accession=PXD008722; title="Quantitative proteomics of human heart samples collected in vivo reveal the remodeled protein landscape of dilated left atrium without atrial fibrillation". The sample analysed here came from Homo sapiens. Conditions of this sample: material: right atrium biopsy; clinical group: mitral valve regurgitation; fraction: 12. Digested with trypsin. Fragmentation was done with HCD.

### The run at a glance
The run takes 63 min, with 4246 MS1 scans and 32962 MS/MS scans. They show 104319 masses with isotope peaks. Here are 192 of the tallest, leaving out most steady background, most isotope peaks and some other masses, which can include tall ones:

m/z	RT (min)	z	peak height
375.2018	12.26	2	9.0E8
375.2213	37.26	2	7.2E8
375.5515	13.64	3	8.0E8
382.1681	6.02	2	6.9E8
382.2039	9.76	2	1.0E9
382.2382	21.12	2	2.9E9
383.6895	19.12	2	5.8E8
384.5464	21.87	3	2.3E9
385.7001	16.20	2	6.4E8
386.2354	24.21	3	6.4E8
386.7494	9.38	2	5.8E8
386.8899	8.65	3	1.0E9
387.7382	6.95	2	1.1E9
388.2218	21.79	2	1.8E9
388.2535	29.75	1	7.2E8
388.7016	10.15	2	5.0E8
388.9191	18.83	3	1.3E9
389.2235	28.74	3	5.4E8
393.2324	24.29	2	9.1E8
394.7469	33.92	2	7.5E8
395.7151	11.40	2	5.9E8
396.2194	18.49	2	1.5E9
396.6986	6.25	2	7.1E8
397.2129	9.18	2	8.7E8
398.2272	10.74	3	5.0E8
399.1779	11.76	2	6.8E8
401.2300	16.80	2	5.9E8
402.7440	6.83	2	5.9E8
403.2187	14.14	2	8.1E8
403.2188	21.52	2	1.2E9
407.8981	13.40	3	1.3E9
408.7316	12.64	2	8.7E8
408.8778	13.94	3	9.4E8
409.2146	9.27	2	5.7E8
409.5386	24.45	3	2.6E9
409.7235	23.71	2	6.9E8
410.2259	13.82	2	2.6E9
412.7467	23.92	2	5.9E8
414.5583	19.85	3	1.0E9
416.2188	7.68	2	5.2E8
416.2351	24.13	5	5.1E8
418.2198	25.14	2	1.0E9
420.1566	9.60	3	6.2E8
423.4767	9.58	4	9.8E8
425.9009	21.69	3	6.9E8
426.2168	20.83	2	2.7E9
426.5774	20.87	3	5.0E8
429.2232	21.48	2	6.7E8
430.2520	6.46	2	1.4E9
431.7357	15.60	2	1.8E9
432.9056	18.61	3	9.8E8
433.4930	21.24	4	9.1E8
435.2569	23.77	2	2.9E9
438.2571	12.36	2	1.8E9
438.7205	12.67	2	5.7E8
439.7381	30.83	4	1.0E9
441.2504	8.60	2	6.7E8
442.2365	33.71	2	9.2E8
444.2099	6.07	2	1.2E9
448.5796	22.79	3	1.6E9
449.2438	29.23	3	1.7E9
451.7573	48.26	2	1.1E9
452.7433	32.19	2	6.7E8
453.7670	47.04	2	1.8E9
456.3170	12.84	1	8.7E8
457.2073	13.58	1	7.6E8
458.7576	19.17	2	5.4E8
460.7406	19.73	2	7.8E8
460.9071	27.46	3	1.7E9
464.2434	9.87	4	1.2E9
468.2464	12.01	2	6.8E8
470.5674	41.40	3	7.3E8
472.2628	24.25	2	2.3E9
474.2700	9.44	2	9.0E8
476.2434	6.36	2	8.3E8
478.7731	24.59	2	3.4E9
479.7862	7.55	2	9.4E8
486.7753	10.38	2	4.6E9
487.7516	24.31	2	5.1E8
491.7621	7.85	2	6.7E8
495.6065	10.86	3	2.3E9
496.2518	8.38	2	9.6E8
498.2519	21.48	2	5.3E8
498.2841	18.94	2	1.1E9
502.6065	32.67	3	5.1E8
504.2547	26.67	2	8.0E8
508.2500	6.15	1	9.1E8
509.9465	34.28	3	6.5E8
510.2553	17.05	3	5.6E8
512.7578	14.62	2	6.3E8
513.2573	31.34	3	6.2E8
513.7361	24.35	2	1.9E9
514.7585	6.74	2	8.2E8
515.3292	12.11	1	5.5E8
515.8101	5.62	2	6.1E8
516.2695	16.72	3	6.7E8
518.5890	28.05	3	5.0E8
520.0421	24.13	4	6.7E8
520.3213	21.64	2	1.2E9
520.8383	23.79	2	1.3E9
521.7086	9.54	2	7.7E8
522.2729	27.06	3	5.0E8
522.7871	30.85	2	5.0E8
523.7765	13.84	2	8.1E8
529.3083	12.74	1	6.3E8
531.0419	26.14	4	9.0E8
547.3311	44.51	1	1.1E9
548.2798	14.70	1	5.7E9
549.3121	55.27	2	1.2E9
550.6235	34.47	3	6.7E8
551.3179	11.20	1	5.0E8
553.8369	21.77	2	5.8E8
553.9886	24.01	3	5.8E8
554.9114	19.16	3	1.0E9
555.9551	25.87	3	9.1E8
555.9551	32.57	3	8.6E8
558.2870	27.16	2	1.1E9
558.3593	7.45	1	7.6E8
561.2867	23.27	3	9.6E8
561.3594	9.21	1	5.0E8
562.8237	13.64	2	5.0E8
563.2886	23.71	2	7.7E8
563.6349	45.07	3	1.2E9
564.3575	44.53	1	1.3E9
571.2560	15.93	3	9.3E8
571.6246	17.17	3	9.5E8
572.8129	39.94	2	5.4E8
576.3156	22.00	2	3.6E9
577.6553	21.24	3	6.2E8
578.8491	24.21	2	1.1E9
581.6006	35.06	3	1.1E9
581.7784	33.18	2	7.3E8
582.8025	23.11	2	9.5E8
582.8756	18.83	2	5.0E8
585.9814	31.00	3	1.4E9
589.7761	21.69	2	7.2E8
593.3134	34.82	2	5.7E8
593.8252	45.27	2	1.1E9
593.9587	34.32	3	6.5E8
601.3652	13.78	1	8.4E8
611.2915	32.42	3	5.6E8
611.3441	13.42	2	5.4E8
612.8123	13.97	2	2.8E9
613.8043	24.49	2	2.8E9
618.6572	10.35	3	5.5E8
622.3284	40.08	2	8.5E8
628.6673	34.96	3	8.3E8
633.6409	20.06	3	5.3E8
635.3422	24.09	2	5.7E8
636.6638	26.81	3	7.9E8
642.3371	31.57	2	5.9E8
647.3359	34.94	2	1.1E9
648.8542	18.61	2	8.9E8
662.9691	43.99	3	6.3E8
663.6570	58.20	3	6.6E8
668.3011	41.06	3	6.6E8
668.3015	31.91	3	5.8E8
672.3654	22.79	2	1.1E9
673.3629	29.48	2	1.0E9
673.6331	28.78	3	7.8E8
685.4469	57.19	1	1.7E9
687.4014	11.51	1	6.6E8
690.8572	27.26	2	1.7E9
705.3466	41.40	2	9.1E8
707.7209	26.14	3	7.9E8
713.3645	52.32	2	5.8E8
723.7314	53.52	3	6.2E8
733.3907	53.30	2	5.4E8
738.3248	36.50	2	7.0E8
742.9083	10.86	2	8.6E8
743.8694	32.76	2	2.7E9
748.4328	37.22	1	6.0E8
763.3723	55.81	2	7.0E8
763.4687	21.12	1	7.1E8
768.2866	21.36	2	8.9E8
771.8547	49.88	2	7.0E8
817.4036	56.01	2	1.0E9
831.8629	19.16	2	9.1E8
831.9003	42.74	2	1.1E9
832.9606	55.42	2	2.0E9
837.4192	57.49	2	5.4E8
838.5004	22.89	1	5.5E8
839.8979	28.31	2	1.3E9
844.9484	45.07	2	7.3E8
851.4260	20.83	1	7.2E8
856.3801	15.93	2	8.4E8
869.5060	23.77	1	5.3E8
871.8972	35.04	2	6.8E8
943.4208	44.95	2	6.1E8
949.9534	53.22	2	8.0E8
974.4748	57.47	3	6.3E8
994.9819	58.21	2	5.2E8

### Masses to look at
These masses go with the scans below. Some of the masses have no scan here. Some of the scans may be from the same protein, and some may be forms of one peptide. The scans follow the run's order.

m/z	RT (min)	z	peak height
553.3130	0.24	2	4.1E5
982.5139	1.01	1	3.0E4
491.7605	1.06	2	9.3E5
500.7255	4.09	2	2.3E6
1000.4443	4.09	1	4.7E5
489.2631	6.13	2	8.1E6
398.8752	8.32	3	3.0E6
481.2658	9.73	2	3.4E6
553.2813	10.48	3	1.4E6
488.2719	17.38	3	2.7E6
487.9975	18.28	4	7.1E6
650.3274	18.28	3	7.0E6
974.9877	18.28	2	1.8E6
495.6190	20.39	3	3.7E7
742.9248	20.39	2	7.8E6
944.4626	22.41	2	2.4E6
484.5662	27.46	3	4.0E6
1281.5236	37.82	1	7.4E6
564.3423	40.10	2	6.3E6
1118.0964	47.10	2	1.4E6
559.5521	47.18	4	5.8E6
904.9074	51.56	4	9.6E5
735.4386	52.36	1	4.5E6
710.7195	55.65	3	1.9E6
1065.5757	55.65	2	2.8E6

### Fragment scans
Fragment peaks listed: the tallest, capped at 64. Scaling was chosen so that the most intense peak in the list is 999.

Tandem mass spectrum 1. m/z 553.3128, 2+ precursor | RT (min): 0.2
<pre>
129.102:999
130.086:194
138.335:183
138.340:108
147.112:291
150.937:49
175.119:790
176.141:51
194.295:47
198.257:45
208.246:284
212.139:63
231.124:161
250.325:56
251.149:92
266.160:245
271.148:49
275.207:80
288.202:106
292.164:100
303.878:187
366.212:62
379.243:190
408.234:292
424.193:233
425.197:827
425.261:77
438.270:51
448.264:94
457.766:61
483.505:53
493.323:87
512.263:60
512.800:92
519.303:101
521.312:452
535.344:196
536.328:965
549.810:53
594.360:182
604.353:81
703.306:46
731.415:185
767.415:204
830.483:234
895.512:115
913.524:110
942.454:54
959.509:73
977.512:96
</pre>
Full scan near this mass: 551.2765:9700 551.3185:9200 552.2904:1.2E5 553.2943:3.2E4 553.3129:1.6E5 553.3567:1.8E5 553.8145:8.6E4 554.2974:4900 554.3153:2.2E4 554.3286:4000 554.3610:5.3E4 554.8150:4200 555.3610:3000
Peptide matches:
* KM(ox)VHGVYKK: 0.99
Peak labels: 129.10 is y1-H2O | 130.09 is y1-NH3 | 147.11 is y1 | 212.14 is b2-CH4SO | 275.21 is y2 | 366.21 is y6²⁺ | 438.27 is y3 | 448.26 is b4-CH4SO | 512.26 is b4 | 521.31 is parent-CH4SO²⁺ | 594.36 is y5 | 604.35 is b6-CH4SO | 731.42 is y6 | 767.42 is b7-CH4SO | 830.48 is y7 | 895.51 is b8-CH4SO | 913.52 is y8-CH4SO | 959.51 is b8 | 977.51 is y8

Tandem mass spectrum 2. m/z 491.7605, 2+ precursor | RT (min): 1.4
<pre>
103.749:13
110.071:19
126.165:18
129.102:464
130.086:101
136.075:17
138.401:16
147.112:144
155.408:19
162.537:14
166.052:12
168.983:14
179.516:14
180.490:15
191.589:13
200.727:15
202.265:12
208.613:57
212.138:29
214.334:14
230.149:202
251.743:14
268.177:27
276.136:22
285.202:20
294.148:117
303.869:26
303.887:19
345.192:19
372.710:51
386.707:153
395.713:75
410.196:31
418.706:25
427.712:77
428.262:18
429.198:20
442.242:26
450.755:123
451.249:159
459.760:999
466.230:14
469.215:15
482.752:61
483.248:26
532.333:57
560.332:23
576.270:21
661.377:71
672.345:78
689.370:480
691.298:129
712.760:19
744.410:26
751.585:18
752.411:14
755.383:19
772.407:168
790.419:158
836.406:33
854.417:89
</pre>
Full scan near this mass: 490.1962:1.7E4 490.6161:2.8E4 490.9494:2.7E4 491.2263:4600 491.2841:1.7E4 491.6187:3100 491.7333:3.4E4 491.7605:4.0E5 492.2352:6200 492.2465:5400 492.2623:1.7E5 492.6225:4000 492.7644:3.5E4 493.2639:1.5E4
Peptide matches:
* KRQFEM(ox)K: 0.99
Peak labels: 129.10 is y1-H2O | 130.09 is y1-NH3 | 147.11 is y1 | 230.15 is y2-CH4SO | 268.18 is b2-NH3 | 276.14 is y2-H2O | 285.20 is b2 | 294.15 is y2 | 345.19 is b5²⁺ | 395.71 is y6-CH4SO²⁺ | 410.20 is b6-NH3²⁺ | 418.71 is b6²⁺ | 427.71 is y6²⁺ | 459.76 is parent-CH4SO²⁺ | 482.75 is parent-H2O²⁺ | 483.25 is parent-NH3²⁺ | 532.33 is a4 | 560.33 is b4 | 661.38 is a5 | 672.35 is b5-NH3 | 689.37 is b5 | 772.41 is b6-CH4SO | 790.42 is y6-CH4SO | 836.41 is b6 | 854.42 is y6

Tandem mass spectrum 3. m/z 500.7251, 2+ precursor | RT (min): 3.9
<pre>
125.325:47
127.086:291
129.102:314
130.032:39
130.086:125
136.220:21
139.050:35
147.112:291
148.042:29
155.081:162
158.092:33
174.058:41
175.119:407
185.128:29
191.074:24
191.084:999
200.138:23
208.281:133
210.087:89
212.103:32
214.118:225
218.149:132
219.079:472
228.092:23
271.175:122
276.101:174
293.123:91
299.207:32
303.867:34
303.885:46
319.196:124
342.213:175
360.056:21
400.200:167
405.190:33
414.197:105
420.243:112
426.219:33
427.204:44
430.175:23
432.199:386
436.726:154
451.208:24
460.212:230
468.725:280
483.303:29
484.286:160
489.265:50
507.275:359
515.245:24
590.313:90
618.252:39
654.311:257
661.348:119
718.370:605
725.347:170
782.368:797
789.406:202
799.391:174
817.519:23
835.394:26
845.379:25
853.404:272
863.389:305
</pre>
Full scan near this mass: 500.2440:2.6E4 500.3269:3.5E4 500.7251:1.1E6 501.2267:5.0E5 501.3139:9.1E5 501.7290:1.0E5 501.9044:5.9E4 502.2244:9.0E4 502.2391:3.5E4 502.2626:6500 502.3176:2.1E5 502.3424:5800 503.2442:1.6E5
Peptide matches:
* M(ox)AGAM(ox)STTAK: 0.99
Peak labels: 129.10 is y1-H2O | 130.09 is y1-NH3 | 147.11 is y1 | 155.08 is b2-CH4SO | 191.08 is a2 | 200.14 is y2-H2O | 212.10 is b3-CH4SO | 218.15 is y2 | 219.08 is b2 | 276.10 is b3 | 319.20 is y3 | 420.24 is y4 | 427.20 is y9²⁺ | 430.18 is b5-CH4SO | 468.73 is parent-CH4SO²⁺ | 489.27 is y5-H2O | 507.28 is y5 | 590.31 is y6-CH4SO | 618.25 is b7-CH4SO | 654.31 is y6 | 661.35 is y7-CH4SO | 718.37 is y8-CH4SO | 725.35 is y7 | 782.37 is y8 | 789.41 is y9-CH4SO | 835.39 is y9-H2O | 853.40 is y9

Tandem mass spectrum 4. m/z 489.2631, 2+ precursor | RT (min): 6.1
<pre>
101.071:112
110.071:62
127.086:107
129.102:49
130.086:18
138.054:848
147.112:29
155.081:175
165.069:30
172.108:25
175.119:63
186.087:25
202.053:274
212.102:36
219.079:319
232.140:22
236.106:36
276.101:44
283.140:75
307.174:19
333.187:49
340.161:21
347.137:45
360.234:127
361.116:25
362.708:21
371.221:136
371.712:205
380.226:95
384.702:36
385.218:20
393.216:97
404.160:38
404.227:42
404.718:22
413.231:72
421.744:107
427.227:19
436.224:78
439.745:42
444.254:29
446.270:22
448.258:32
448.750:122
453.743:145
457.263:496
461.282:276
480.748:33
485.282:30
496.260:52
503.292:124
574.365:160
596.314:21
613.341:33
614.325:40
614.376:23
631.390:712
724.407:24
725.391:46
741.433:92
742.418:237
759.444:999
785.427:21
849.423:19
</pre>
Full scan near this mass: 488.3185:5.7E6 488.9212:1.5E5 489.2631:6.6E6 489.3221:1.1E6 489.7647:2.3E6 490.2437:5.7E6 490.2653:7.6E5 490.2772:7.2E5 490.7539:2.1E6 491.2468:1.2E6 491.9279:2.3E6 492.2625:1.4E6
Peptide matches:
* AM(ox)QGLTGRK: 0.99
Peak labels: 101.07 is immonium Q | 129.10 is y1-H2O | 130.09 is y1-NH3 | 147.11 is y1 | 155.08 is b2-CH4SO | 186.09 is int(QG) | 219.08 is b2 | 276.10 is int(M(ox)Q) | 283.14 is b3-CH4SO | 340.16 is b4-CH4SO | 347.14 is b3 | 360.23 is y3 | 371.22 is y7-H2O²⁺ | 371.71 is y7-NH3²⁺ | 380.23 is y7²⁺ | 404.16 is b4 | 421.74 is y8-CH4SO²⁺ | 444.25 is y4-NH3 | 453.74 is y8²⁺ | 457.26 is parent-CH4SO²⁺ | 461.28 is y4 | 480.75 is parent-NH3²⁺ | 574.37 is y5 | 631.39 is y6 | 741.43 is y7-H2O | 742.42 is y7-NH3 | 759.44 is y7

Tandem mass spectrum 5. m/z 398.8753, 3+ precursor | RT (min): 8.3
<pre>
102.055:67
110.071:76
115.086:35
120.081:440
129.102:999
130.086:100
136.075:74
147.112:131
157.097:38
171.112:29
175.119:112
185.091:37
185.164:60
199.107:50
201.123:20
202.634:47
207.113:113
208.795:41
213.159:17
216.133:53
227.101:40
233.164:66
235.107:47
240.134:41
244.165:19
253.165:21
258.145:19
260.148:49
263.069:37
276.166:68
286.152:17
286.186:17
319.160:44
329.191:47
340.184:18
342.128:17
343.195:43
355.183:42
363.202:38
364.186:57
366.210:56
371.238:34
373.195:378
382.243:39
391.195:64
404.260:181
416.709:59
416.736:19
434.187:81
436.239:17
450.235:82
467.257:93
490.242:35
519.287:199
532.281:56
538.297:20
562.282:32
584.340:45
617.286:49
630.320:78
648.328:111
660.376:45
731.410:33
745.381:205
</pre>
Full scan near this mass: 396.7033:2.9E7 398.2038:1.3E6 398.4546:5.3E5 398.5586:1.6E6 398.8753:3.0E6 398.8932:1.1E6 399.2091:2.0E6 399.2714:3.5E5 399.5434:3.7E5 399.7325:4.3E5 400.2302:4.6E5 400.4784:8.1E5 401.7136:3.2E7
Peptide matches: no confident match

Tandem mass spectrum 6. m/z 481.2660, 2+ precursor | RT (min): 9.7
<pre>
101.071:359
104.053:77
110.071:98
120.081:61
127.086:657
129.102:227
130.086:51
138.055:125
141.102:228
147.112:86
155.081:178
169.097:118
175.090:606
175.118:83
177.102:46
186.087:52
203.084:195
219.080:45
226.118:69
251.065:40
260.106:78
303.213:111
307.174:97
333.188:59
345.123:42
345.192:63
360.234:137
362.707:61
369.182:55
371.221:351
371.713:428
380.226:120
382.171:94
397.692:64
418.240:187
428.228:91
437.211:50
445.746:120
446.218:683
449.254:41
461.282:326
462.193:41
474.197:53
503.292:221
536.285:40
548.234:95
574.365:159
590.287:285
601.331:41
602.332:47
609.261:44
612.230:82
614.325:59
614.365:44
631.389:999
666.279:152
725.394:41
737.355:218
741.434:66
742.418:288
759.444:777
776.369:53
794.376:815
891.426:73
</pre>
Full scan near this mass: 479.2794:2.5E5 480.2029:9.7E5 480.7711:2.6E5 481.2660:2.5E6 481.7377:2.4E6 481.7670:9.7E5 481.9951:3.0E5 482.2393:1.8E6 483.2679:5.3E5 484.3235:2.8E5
Relative to scan 4, the neutral mass is about 15.99 Da lighter. Shared peaks include scan 4's y1, y3, y4, y5, y6, y7 and y7²⁺. Shifted by that mass, divided by the ion's charge: scan 4's b2 to 203.08, y8²⁺ to 445.75.
Peptide matches:
* AMQGLTGRK: 0.99
Peak labels: 101.07 is immonium Q | 104.05 is immonium M | 129.10 is y1-H2O | 130.09 is y1-NH3 | 147.11 is y1 | 175.09 is a2 | 186.09 is int(QG) | 203.08 is b2 | 260.11 is int(MQ) | 303.21 is y2 | 360.23 is y3 | 371.22 is y7-H2O²⁺ | 371.71 is y7-NH3²⁺ | 380.23 is y7²⁺ | 445.75 is y8²⁺ | 461.28 is y4 | 574.37 is y5 | 614.37 is y6-NH3 | 631.39 is y6 | 741.43 is y7-H2O | 742.42 is y7-NH3 | 759.44 is y7

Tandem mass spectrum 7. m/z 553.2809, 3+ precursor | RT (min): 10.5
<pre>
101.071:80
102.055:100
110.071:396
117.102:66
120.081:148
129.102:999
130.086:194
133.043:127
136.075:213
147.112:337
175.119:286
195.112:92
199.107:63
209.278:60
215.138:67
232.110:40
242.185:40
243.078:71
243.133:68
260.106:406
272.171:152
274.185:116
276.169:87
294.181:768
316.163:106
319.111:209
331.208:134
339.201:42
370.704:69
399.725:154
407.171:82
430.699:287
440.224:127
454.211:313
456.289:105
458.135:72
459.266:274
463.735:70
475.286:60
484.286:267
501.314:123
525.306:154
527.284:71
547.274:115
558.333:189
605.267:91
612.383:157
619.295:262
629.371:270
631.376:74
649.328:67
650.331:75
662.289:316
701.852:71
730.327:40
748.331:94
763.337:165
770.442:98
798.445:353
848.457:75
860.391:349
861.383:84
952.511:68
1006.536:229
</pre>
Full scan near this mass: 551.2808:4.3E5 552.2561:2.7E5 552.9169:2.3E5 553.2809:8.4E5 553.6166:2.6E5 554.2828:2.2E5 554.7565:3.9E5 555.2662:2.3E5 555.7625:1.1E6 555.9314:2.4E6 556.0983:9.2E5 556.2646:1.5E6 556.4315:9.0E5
Peptide matches:
* REVVKGEPTGPC(cam)NSK: 0.99
Peak labels: 102.06 is immonium E | 129.10 is y1-H2O | 130.09 is y1-NH3 | 133.04 is immonium C(cam) | 147.11 is y1 | 399.73 is b7²⁺ | 430.70 is y8²⁺ | 456.29 is a4 | 484.29 is b4 | 527.28 is b10²⁺ | 547.27 is parent-H2O³⁺ | 605.27 is y5 | 612.38 is b5 | 662.29 is y6 | 763.34 is y7 | 798.45 is b7 | 860.39 is y8

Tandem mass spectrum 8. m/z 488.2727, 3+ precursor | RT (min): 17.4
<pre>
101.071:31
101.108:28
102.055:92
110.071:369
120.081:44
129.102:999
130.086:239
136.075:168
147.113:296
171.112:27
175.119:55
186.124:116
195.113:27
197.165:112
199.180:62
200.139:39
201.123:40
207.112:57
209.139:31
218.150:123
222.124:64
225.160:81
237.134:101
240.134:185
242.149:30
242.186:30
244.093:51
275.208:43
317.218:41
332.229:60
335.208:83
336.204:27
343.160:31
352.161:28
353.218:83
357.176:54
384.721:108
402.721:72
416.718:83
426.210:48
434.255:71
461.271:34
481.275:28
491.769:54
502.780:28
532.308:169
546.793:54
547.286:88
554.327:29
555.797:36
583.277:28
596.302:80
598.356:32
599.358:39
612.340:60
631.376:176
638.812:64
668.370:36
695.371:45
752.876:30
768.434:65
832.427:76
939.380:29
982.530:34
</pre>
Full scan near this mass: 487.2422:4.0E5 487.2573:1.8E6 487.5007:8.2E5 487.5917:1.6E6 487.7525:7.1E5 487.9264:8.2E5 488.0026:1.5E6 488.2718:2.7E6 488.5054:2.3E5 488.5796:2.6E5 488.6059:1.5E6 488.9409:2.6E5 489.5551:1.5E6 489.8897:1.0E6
Peptide matches:
* (pyro)-QKLQDVHVAEGKK: 0.99
Peak labels: 101.07 is immonium Q | 101.11 is immonium K | 102.06 is immonium E | 110.07 is immonium H | 129.10 is y1-H2O | 130.09 is y1-NH3 | 147.11 is y1 | 171.11 is int(VA) | 186.12 is int(GK) | 209.14 is int(VH-CO) | 222.12 is b2-H2O | 237.13 is int(VH) | 240.13 is b2 | 242.15 is int(LQ) | 242.19 is int(KL) | 244.09 is int(QD) | 275.21 is y2 | 332.23 is y3 | 335.21 is b3-H2O | 336.20 is int(VHV) | 343.16 is int(QDV) | 352.16 is int(DVH) | 353.22 is b3 | 357.18 is int(LQD) | 384.72 is y7²⁺ | 416.72 is b7²⁺ | 434.26 is y8²⁺ | 461.27 is y4 | 481.28 is b4 | 491.77 is y9²⁺ | 532.31 is y5 | 546.79 is y10-H2O²⁺ | 547.29 is y10-NH3²⁺ | 555.80 is y10²⁺ | 596.30 is b5 | 612.34 is y11²⁺ | 631.38 is y6 | 695.37 is b6 | 768.43 is y7 | 832.43 is b7 | 982.53 is y9

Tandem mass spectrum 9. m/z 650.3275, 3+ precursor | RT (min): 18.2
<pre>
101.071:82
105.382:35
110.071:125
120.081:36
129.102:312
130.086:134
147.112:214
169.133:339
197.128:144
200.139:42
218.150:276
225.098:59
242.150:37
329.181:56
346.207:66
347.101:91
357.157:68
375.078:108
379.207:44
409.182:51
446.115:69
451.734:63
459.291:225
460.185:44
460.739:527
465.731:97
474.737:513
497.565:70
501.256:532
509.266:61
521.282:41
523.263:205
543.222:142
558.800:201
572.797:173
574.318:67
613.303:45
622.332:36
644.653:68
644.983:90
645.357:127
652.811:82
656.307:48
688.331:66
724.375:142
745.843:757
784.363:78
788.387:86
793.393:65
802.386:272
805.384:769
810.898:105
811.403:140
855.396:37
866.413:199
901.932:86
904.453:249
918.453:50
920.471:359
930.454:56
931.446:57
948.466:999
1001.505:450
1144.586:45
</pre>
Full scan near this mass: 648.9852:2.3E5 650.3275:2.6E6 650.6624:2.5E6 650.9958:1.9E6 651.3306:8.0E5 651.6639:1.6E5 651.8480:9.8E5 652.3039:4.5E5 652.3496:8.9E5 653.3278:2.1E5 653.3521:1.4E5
Peptide matches:
* FKRYESHPVC(cam)ADLQAK: 0.99
Peak labels: 101.07 is immonium Q | 110.07 is immonium H | 120.08 is immonium F | 129.10 is y1-H2O | 130.09 is y1-NH3 | 147.11 is y1 | 169.13 is int(PV-CO) | 197.13 is int(PV) | 200.14 is y2-H2O | 218.15 is y2 | 225.10 is int(SH) | 242.15 is int(LQ) | 329.18 is y3-NH3 | 346.21 is y3 | 347.10 is int(C(cam)AD) | 357.16 is int(PVC(cam)) | 459.29 is y4 | 460.19 is int(C(cam)ADL) | 465.73 is b7-H2O²⁺ | 474.74 is b7²⁺ | 501.26 is y9²⁺ | 523.26 is b8²⁺ | 543.22 is int(PVC(cam)AD) | 572.80 is b9²⁺ | 574.32 is y5 | 613.30 is y11²⁺ | 644.65 is parent-NH3³⁺ | 644.98 is parent-NH3³⁺+i | 645.36 is y6 | 652.81 is b10²⁺ | 656.31 is int(PVC(cam)ADL) | 688.33 is b11²⁺ | 724.38 is b5 | 745.84 is b12²⁺ | 793.39 is b6-H2O | 802.39 is b13²⁺ | 805.38 is y7 | 811.40 is b6 | 866.41 is b14²⁺ | 901.93 is b15²⁺ | 904.45 is y8 | 920.47 is a7 | 930.45 is b7-H2O | 931.45 is b7-NH3 | 948.47 is b7 | 1001.51 is y9 | 1144.59 is b9

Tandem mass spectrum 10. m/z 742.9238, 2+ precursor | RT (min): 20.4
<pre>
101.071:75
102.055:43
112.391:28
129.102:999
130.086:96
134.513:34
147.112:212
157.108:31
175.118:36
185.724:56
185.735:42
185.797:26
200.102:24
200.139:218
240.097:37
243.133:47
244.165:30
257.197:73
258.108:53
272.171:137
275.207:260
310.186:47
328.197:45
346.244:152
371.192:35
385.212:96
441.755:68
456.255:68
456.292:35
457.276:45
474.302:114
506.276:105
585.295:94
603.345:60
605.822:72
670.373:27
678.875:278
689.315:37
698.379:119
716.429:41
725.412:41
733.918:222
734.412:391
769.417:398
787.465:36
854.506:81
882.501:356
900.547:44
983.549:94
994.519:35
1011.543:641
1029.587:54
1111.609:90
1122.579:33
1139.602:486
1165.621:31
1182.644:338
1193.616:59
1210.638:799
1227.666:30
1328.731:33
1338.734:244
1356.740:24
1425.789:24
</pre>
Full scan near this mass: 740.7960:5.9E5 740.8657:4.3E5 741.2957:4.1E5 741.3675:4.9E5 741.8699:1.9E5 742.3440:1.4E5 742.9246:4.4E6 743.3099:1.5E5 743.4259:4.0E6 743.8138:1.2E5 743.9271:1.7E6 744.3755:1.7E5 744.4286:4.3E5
Peptide matches:
* RVAEELALEQAKK: 0.99
Peak labels: 101.07 is immonium Q | 102.06 is immonium E | 129.10 is y1-H2O | 130.09 is y1-NH3 | 147.11 is y1 | 200.10 is int(QA) | 200.14 is int(AK) | 240.10 is int(EQ-H2O) | 243.13 is int(EL) | 257.20 is y2-H2O | 258.11 is int(EQ) | 275.21 is y2 | 310.19 is b3-NH3 | 328.20 is int(QAK) | 346.24 is y3 | 371.19 is int(LEQ) | 385.21 is b7²⁺ | 441.76 is b8²⁺ | 456.26 is b4 | 456.29 is y4-H2O | 457.28 is y4-NH3 | 474.30 is y4 | 506.28 is b9²⁺ | 585.30 is b5 | 603.35 is y5 | 605.82 is b11²⁺ | 698.38 is b6 | 716.43 is y6 | 733.92 is parent-H2O²⁺ | 734.41 is parent-NH3²⁺ | 769.42 is b7 | 787.47 is y7 | 854.51 is a8 | 882.50 is b8 | 900.55 is y8 | 983.55 is a9 | 994.52 is b9-NH3 | 1011.54 is b9 | 1029.59 is y9 | 1111.61 is a10 | 1122.58 is b10-NH3 | 1139.60 is b10 | 1182.64 is a11 | 1193.62 is b11-NH3 | 1210.64 is b11 | 1328.73 is y12 | 1338.73 is b12

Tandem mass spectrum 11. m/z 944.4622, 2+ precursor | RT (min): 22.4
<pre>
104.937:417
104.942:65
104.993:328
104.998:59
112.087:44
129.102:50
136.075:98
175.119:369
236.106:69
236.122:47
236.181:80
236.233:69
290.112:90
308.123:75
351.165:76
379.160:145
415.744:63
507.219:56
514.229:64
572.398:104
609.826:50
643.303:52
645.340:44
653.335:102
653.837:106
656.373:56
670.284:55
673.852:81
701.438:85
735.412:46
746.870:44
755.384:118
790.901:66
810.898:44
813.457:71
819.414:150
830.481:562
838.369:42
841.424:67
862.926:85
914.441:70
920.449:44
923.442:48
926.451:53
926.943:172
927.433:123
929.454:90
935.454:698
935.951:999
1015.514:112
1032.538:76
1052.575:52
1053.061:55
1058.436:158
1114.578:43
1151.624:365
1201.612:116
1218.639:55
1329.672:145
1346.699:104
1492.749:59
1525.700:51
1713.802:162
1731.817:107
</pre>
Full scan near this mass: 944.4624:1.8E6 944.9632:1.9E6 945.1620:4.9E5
Peptide matches:
* YSGAYGASVSDEELKRR: 0.99
Peak labels: 112.09 is immonium R-NH3 | 136.08 is immonium Y | 175.12 is y1 | 290.11 is b3-H2O | 308.12 is b3 | 351.17 is a4 | 379.16 is b4 | 572.40 is y4 | 609.83 is y10²⁺ | 645.34 is y11²⁺ | 670.28 is b7 | 673.85 is y12²⁺ | 701.44 is y5 | 746.87 is y13-NH3²⁺ | 755.38 is y13²⁺ | 790.90 is y14²⁺ | 810.90 is y15-NH3²⁺ | 813.46 is y6-NH3 | 819.41 is y15²⁺ | 830.48 is y6 | 838.37 is b9-H2O | 862.93 is y16²⁺ | 935.45 is parent-H2O²⁺ | 935.95 is parent-NH3²⁺ | 1015.51 is y8-NH3 | 1032.54 is y8 | 1058.44 is b11 | 1114.58 is y9-NH3 | 1201.61 is y10-NH3 | 1218.64 is y10 | 1329.67 is y12-NH3 | 1346.70 is y12 | 1713.80 is b16

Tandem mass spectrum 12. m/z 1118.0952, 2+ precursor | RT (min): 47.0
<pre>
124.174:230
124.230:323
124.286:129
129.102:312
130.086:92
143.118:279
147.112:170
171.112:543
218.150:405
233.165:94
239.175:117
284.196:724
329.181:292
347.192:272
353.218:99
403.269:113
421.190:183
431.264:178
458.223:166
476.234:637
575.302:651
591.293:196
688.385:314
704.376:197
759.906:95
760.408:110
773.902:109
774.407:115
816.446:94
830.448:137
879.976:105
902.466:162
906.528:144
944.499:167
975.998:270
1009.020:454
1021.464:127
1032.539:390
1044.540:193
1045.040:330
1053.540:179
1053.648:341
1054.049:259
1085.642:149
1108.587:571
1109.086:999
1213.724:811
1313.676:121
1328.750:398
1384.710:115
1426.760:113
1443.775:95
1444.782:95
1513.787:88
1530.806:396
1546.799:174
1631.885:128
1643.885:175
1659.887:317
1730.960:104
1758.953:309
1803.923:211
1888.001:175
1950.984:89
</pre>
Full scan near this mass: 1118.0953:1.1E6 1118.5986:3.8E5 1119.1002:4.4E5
Peptide matches:
* AVLFC(cam)LSDDKRQIIVEEAK with an M+1 precursor: 0.99
Peak labels: 129.10 is y1-H2O | 130.09 is y1-NH3 | 143.12 is a2 | 147.11 is y1 | 171.11 is b2 | 218.15 is y2 | 284.20 is b3 | 329.18 is y3-H2O | 347.19 is y3 | 403.27 is a4 | 421.19 is int(LFC(cam)) | 431.26 is b4 | 458.22 is y4-H2O | 476.23 is y4 | 575.30 is y5 | 591.29 is b5 | 688.39 is y6 | 704.38 is b6 | 773.90 is b13²⁺ | 774.41 is b13²⁺+i | 830.45 is b14²⁺ | 879.98 is b15²⁺ | 902.47 is y15²⁺ | 944.50 is b16²⁺ | 976.00 is y16²⁺ | 1009.02 is b17²⁺ | 1021.46 is b9 | 1032.54 is y17²⁺ | 1044.54 is b18²⁺ | 1045.04 is b18²⁺+i | 1108.59 is parent-H2O²⁺ | 1109.09 is parent-NH3²⁺ | 1213.72 is y10 | 1328.75 is y11 | 1426.76 is y12-NH3 | 1443.78 is y12 | 1444.78 is y12+i | 1513.79 is y13-NH3 | 1530.81 is y13 | 1546.80 is b13 | 1631.89 is a14 | 1643.89 is y14 | 1659.89 is b14 | 1730.96 is a15 | 1758.95 is b15 | 1803.92 is y15 | 1888.00 is b16 | 1950.98 is y16

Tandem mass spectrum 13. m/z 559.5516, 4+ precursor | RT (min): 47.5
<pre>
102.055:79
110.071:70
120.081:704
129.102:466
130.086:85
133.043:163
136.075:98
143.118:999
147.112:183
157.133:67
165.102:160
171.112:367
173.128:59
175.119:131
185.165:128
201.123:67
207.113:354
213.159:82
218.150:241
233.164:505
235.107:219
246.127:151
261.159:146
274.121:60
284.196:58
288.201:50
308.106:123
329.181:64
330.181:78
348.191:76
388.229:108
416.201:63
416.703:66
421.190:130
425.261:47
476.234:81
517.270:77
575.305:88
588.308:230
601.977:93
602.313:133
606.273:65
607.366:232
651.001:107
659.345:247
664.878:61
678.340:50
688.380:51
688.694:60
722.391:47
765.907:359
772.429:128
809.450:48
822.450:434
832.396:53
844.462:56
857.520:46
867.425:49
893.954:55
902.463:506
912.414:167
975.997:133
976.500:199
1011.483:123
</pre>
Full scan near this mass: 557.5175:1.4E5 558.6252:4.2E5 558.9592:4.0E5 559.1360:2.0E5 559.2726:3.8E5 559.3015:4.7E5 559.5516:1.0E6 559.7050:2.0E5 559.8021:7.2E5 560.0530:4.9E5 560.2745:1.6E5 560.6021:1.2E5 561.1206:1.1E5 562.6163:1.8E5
Peptide matches:
* AVLFC(cam)LSDDKRQIIVEEAK with an M+1 precursor: 0.99
Peak labels: 102.06 is immonium E | 120.08 is immonium F | 129.10 is y1-H2O | 130.09 is y1-NH3 | 133.04 is immonium C(cam) | 143.12 is a2 | 147.11 is y1 | 171.11 is b2 | 185.17 is int(VL-CO) | 201.12 is y2-NH3 | 213.16 is int(VL) | 218.15 is y2 | 233.16 is int(LF-CO) | 246.13 is int(C(cam)L-CO) | 261.16 is int(LF) | 274.12 is int(C(cam)L) | 284.20 is b3 | 308.11 is int(FC(cam)) | 329.18 is y3-H2O | 421.19 is int(LFC(cam)) | 476.23 is y4 | 575.31 is y5 | 601.98 is y15³⁺ | 602.31 is y15³⁺+i | 607.37 is y10²⁺ | 651.00 is y16³⁺ | 664.88 is y11²⁺ | 688.38 is y6 | 688.69 is y17³⁺ | 722.39 is y12²⁺ | 765.91 is y13²⁺ | 822.45 is y14²⁺ | 893.95 is y15-NH3²⁺ | 902.46 is y15²⁺ | 976.00 is y16²⁺ | 976.50 is y16²⁺+i

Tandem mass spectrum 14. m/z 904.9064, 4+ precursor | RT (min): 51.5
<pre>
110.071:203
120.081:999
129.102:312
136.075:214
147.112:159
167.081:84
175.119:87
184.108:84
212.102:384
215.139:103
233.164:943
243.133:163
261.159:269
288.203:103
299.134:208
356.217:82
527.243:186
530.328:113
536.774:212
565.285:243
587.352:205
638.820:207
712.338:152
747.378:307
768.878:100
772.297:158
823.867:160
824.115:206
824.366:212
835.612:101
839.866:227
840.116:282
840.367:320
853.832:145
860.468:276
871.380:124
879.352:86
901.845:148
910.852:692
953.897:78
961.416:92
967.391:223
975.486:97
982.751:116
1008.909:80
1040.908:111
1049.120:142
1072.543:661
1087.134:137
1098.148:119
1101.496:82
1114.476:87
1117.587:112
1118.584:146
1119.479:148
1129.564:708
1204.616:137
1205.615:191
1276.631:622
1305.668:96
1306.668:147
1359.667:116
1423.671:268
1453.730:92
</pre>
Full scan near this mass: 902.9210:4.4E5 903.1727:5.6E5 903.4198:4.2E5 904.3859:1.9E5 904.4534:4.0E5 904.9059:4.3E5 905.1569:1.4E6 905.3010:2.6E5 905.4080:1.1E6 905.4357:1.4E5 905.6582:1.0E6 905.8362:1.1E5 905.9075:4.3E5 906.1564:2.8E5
Peptide matches:
* LFPNSLDQTDM(ox)HGDSEYNIM(ox)FGPDIC(cam)GPGTKK: 0.90
Peak labels: 110.07 is immonium H | 120.08 is immonium F | 129.10 is y1-H2O | 136.08 is immonium Y | 147.11 is y1 | 184.11 is int(PN-CO) | 212.10 is int(PN) | 233.16 is a2 | 261.16 is b2 | 299.13 is int(PNS) | 527.24 is int(PNSLD) | 530.33 is y5 | 536.77 is y10²⁺ | 565.29 is y11²⁺ | 587.35 is y6 | 638.82 is y12²⁺ | 712.34 is y13²⁺ | 747.38 is y7 | 768.88 is y14²⁺ | 839.87 is y30⁴⁺ | 840.12 is y30⁴⁺+i | 840.37 is y30⁴⁺+2i | 860.47 is y8 | 975.49 is y9 | 1049.12 is y28³⁺ | 1072.54 is y10 | 1087.13 is y29³⁺ | 1101.50 is y20²⁺ | 1119.48 is y30³⁺ | 1129.56 is y11 | 1276.63 is y12 | 1359.67 is y13-CH4SO | 1423.67 is y13

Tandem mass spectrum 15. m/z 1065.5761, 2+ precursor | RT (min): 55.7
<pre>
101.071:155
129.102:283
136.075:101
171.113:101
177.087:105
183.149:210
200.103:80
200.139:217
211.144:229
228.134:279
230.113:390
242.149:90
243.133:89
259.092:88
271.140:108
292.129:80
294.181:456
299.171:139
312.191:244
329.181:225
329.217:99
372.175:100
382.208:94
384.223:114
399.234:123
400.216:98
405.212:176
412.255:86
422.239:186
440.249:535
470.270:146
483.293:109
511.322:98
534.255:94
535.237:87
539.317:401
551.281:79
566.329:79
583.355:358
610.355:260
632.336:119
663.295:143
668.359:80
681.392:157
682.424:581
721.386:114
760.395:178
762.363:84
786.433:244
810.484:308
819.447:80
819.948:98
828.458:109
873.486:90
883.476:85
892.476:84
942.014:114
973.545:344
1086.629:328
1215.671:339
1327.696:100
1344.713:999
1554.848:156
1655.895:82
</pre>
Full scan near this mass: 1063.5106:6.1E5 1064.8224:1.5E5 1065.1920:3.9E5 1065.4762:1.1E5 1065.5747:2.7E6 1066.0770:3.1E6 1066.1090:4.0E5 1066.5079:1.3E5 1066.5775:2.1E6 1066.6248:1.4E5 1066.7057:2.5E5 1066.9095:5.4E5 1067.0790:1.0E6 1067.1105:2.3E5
Peptide matches:
* AKAQALVQYLEEPLTQVAAS: 0.99
Peak labels: 101.07 is immonium Q | 136.08 is immonium Y | 171.11 is int(VA) | 177.09 is y2 | 183.15 is int(PL-CO) | 200.10 is int(AQ) | 200.14 is b2 | 211.14 is int(PL) | 228.13 is int(VQ) | 230.11 is y3-H2O | 242.15 is int(VAA) | 243.13 is int(LE) | 259.09 is int(EE) | 271.14 is int(AQA) | 292.13 is int(QY) | 294.18 is int(PLT-H2O) | 299.17 is int(QVA) | 312.19 is int(PLT) | 329.18 is y4-H2O | 372.18 is int(LEE) | 382.21 is b4-NH3 | 384.22 is int(AQAL) | 399.23 is b4 | 400.22 is int(TQVA) | 405.21 is int(QYL) | 412.26 is int(QALV) | 440.25 is int(PLTQ) | 470.27 is b5 | 534.26 is int(QYLE) | 535.24 is int(YLEE) | 539.32 is int(PLTQV) | 566.33 is b6-NH3 | 583.36 is b6 | 610.36 is int(PLTQVA) | 682.42 is b7 | 721.39 is b13²⁺ | 786.43 is y8 | 810.48 is b8 | 819.45 is b15-H2O²⁺ | 819.95 is b15-H2O²⁺+i | 828.46 is b15²⁺ | 883.48 is b16-H2O²⁺ | 892.48 is b16²⁺ | 942.01 is b17²⁺ | 973.55 is b9 | 1086.63 is b10 | 1215.67 is b11 | 1327.70 is b12-NH3 | 1344.71 is b12 | 1554.85 is b14 | 1655.90 is b15

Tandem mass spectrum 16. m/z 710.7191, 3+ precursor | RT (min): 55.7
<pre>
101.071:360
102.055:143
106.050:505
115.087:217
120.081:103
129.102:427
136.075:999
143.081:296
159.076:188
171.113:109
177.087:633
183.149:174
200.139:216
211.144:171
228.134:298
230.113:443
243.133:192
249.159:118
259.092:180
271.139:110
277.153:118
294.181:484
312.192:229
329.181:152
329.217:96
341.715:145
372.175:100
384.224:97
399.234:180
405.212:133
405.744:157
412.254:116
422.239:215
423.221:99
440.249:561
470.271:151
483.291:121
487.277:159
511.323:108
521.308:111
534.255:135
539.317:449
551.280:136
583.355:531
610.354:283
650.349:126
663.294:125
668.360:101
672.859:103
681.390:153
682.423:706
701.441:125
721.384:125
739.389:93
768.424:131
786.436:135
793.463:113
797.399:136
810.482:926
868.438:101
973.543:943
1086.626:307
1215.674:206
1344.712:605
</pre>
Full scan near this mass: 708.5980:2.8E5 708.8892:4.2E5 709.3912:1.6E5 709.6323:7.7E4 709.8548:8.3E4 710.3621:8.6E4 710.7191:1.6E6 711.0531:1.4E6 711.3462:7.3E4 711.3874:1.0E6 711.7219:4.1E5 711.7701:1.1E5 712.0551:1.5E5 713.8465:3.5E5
Same neutral mass as scan 15, at another charge and at about the same time. The peaks in common include scan 15's b8, b9, b10, b11, b12, b13²⁺, y2 and y8.
Peptide matches:
* AKAQALVQYLEEPLTQVAAS: 0.99
Peak labels: 101.07 is immonium Q | 102.06 is immonium E | 106.05 is y1 | 115.09 is int(AA-CO) | 136.08 is immonium Y | 143.08 is int(AA) | 159.08 is y2-H2O | 171.11 is int(VA) | 177.09 is y2 | 183.15 is int(PL-CO) | 200.14 is b2 | 211.14 is int(PL) | 228.13 is int(VQ) | 230.11 is y3-H2O | 243.13 is int(LE) | 249.16 is int(YL-CO) | 259.09 is int(EE) | 271.14 is int(AQA) | 277.15 is int(YL) | 294.18 is int(PLT-H2O) | 312.19 is int(PLT) | 329.18 is y4-H2O | 341.72 is b7²⁺ | 372.18 is int(LEE) | 384.22 is int(AQAL) | 399.23 is b4 | 405.21 is int(QYL) | 405.74 is b8²⁺ | 412.25 is int(QALV) | 440.25 is int(PLTQ) | 470.27 is b5 | 487.28 is b9²⁺ | 534.26 is int(QYLE) | 539.32 is int(PLTQV) | 583.36 is b6 | 610.35 is int(PLTQVA) | 672.86 is b12²⁺ | 682.42 is b7 | 721.38 is b13²⁺ | 768.42 is y8-H2O | 786.44 is y8 | 810.48 is b8 | 973.54 is b9 | 1086.63 is b10 | 1215.67 is b11 | 1344.71 is b12

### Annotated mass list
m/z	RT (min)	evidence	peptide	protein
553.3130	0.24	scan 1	KM(ox)VHGVYKK	NDUFB6
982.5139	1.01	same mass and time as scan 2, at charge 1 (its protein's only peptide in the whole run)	KRQFEM(ox)K	PPP1R2 (rests on one peptide)
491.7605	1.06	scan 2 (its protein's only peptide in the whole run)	KRQFEM(ox)K	PPP1R2 (rests on one peptide)
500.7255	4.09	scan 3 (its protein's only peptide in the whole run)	M(ox)AGAM(ox)STTAK	CHMP2B (rests on one peptide)
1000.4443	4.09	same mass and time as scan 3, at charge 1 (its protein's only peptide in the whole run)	M(ox)AGAM(ox)STTAK	CHMP2B (rests on one peptide)
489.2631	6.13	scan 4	AM(ox)QGLTGRK	U2AF2
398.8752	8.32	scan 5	unknown	-
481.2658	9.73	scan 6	AMQGLTGRK	U2AF2
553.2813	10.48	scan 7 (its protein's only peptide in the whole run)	REVVKGEPTGPC(cam)NSK	JCAD (rests on one peptide)
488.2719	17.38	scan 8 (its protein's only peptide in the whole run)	(pyro)-QKLQDVHVAEGKK	MYLK (rests on one peptide)
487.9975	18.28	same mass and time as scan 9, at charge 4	FKRYESHPVC(cam)ADLQAK	CHCHD3
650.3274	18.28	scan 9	FKRYESHPVC(cam)ADLQAK	CHCHD3
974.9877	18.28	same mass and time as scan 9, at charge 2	FKRYESHPVC(cam)ADLQAK	CHCHD3
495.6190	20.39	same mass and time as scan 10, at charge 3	RVAEELALEQAKK	CHCHD3
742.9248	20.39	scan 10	RVAEELALEQAKK	CHCHD3
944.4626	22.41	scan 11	YSGAYGASVSDEELKRR	CHCHD3
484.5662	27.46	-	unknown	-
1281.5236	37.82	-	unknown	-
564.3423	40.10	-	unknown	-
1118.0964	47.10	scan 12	AVLFC(cam)LSDDKRQIIVEEAK with an M+1 precursor	CFL2
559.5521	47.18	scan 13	AVLFC(cam)LSDDKRQIIVEEAK with an M+1 precursor	CFL2
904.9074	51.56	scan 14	LFPNSLDQTDM(ox)HGDSEYNIM(ox)FGPDIC(cam)GPGTKK	CALR
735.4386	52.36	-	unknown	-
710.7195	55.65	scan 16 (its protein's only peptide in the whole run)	AKAQALVQYLEEPLTQVAAS	LAMTOR2 (rests on one peptide)
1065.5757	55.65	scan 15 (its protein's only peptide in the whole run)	AKAQALVQYLEEPLTQVAAS	LAMTOR2 (rests on one peptide)

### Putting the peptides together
- Scans 9, 10 and 11: 3 peptides of MICOS complex subunit MIC19 (CHCHD3, Q9NX63). These scans cover residues 49-77 and 174-189 of its 227 residues.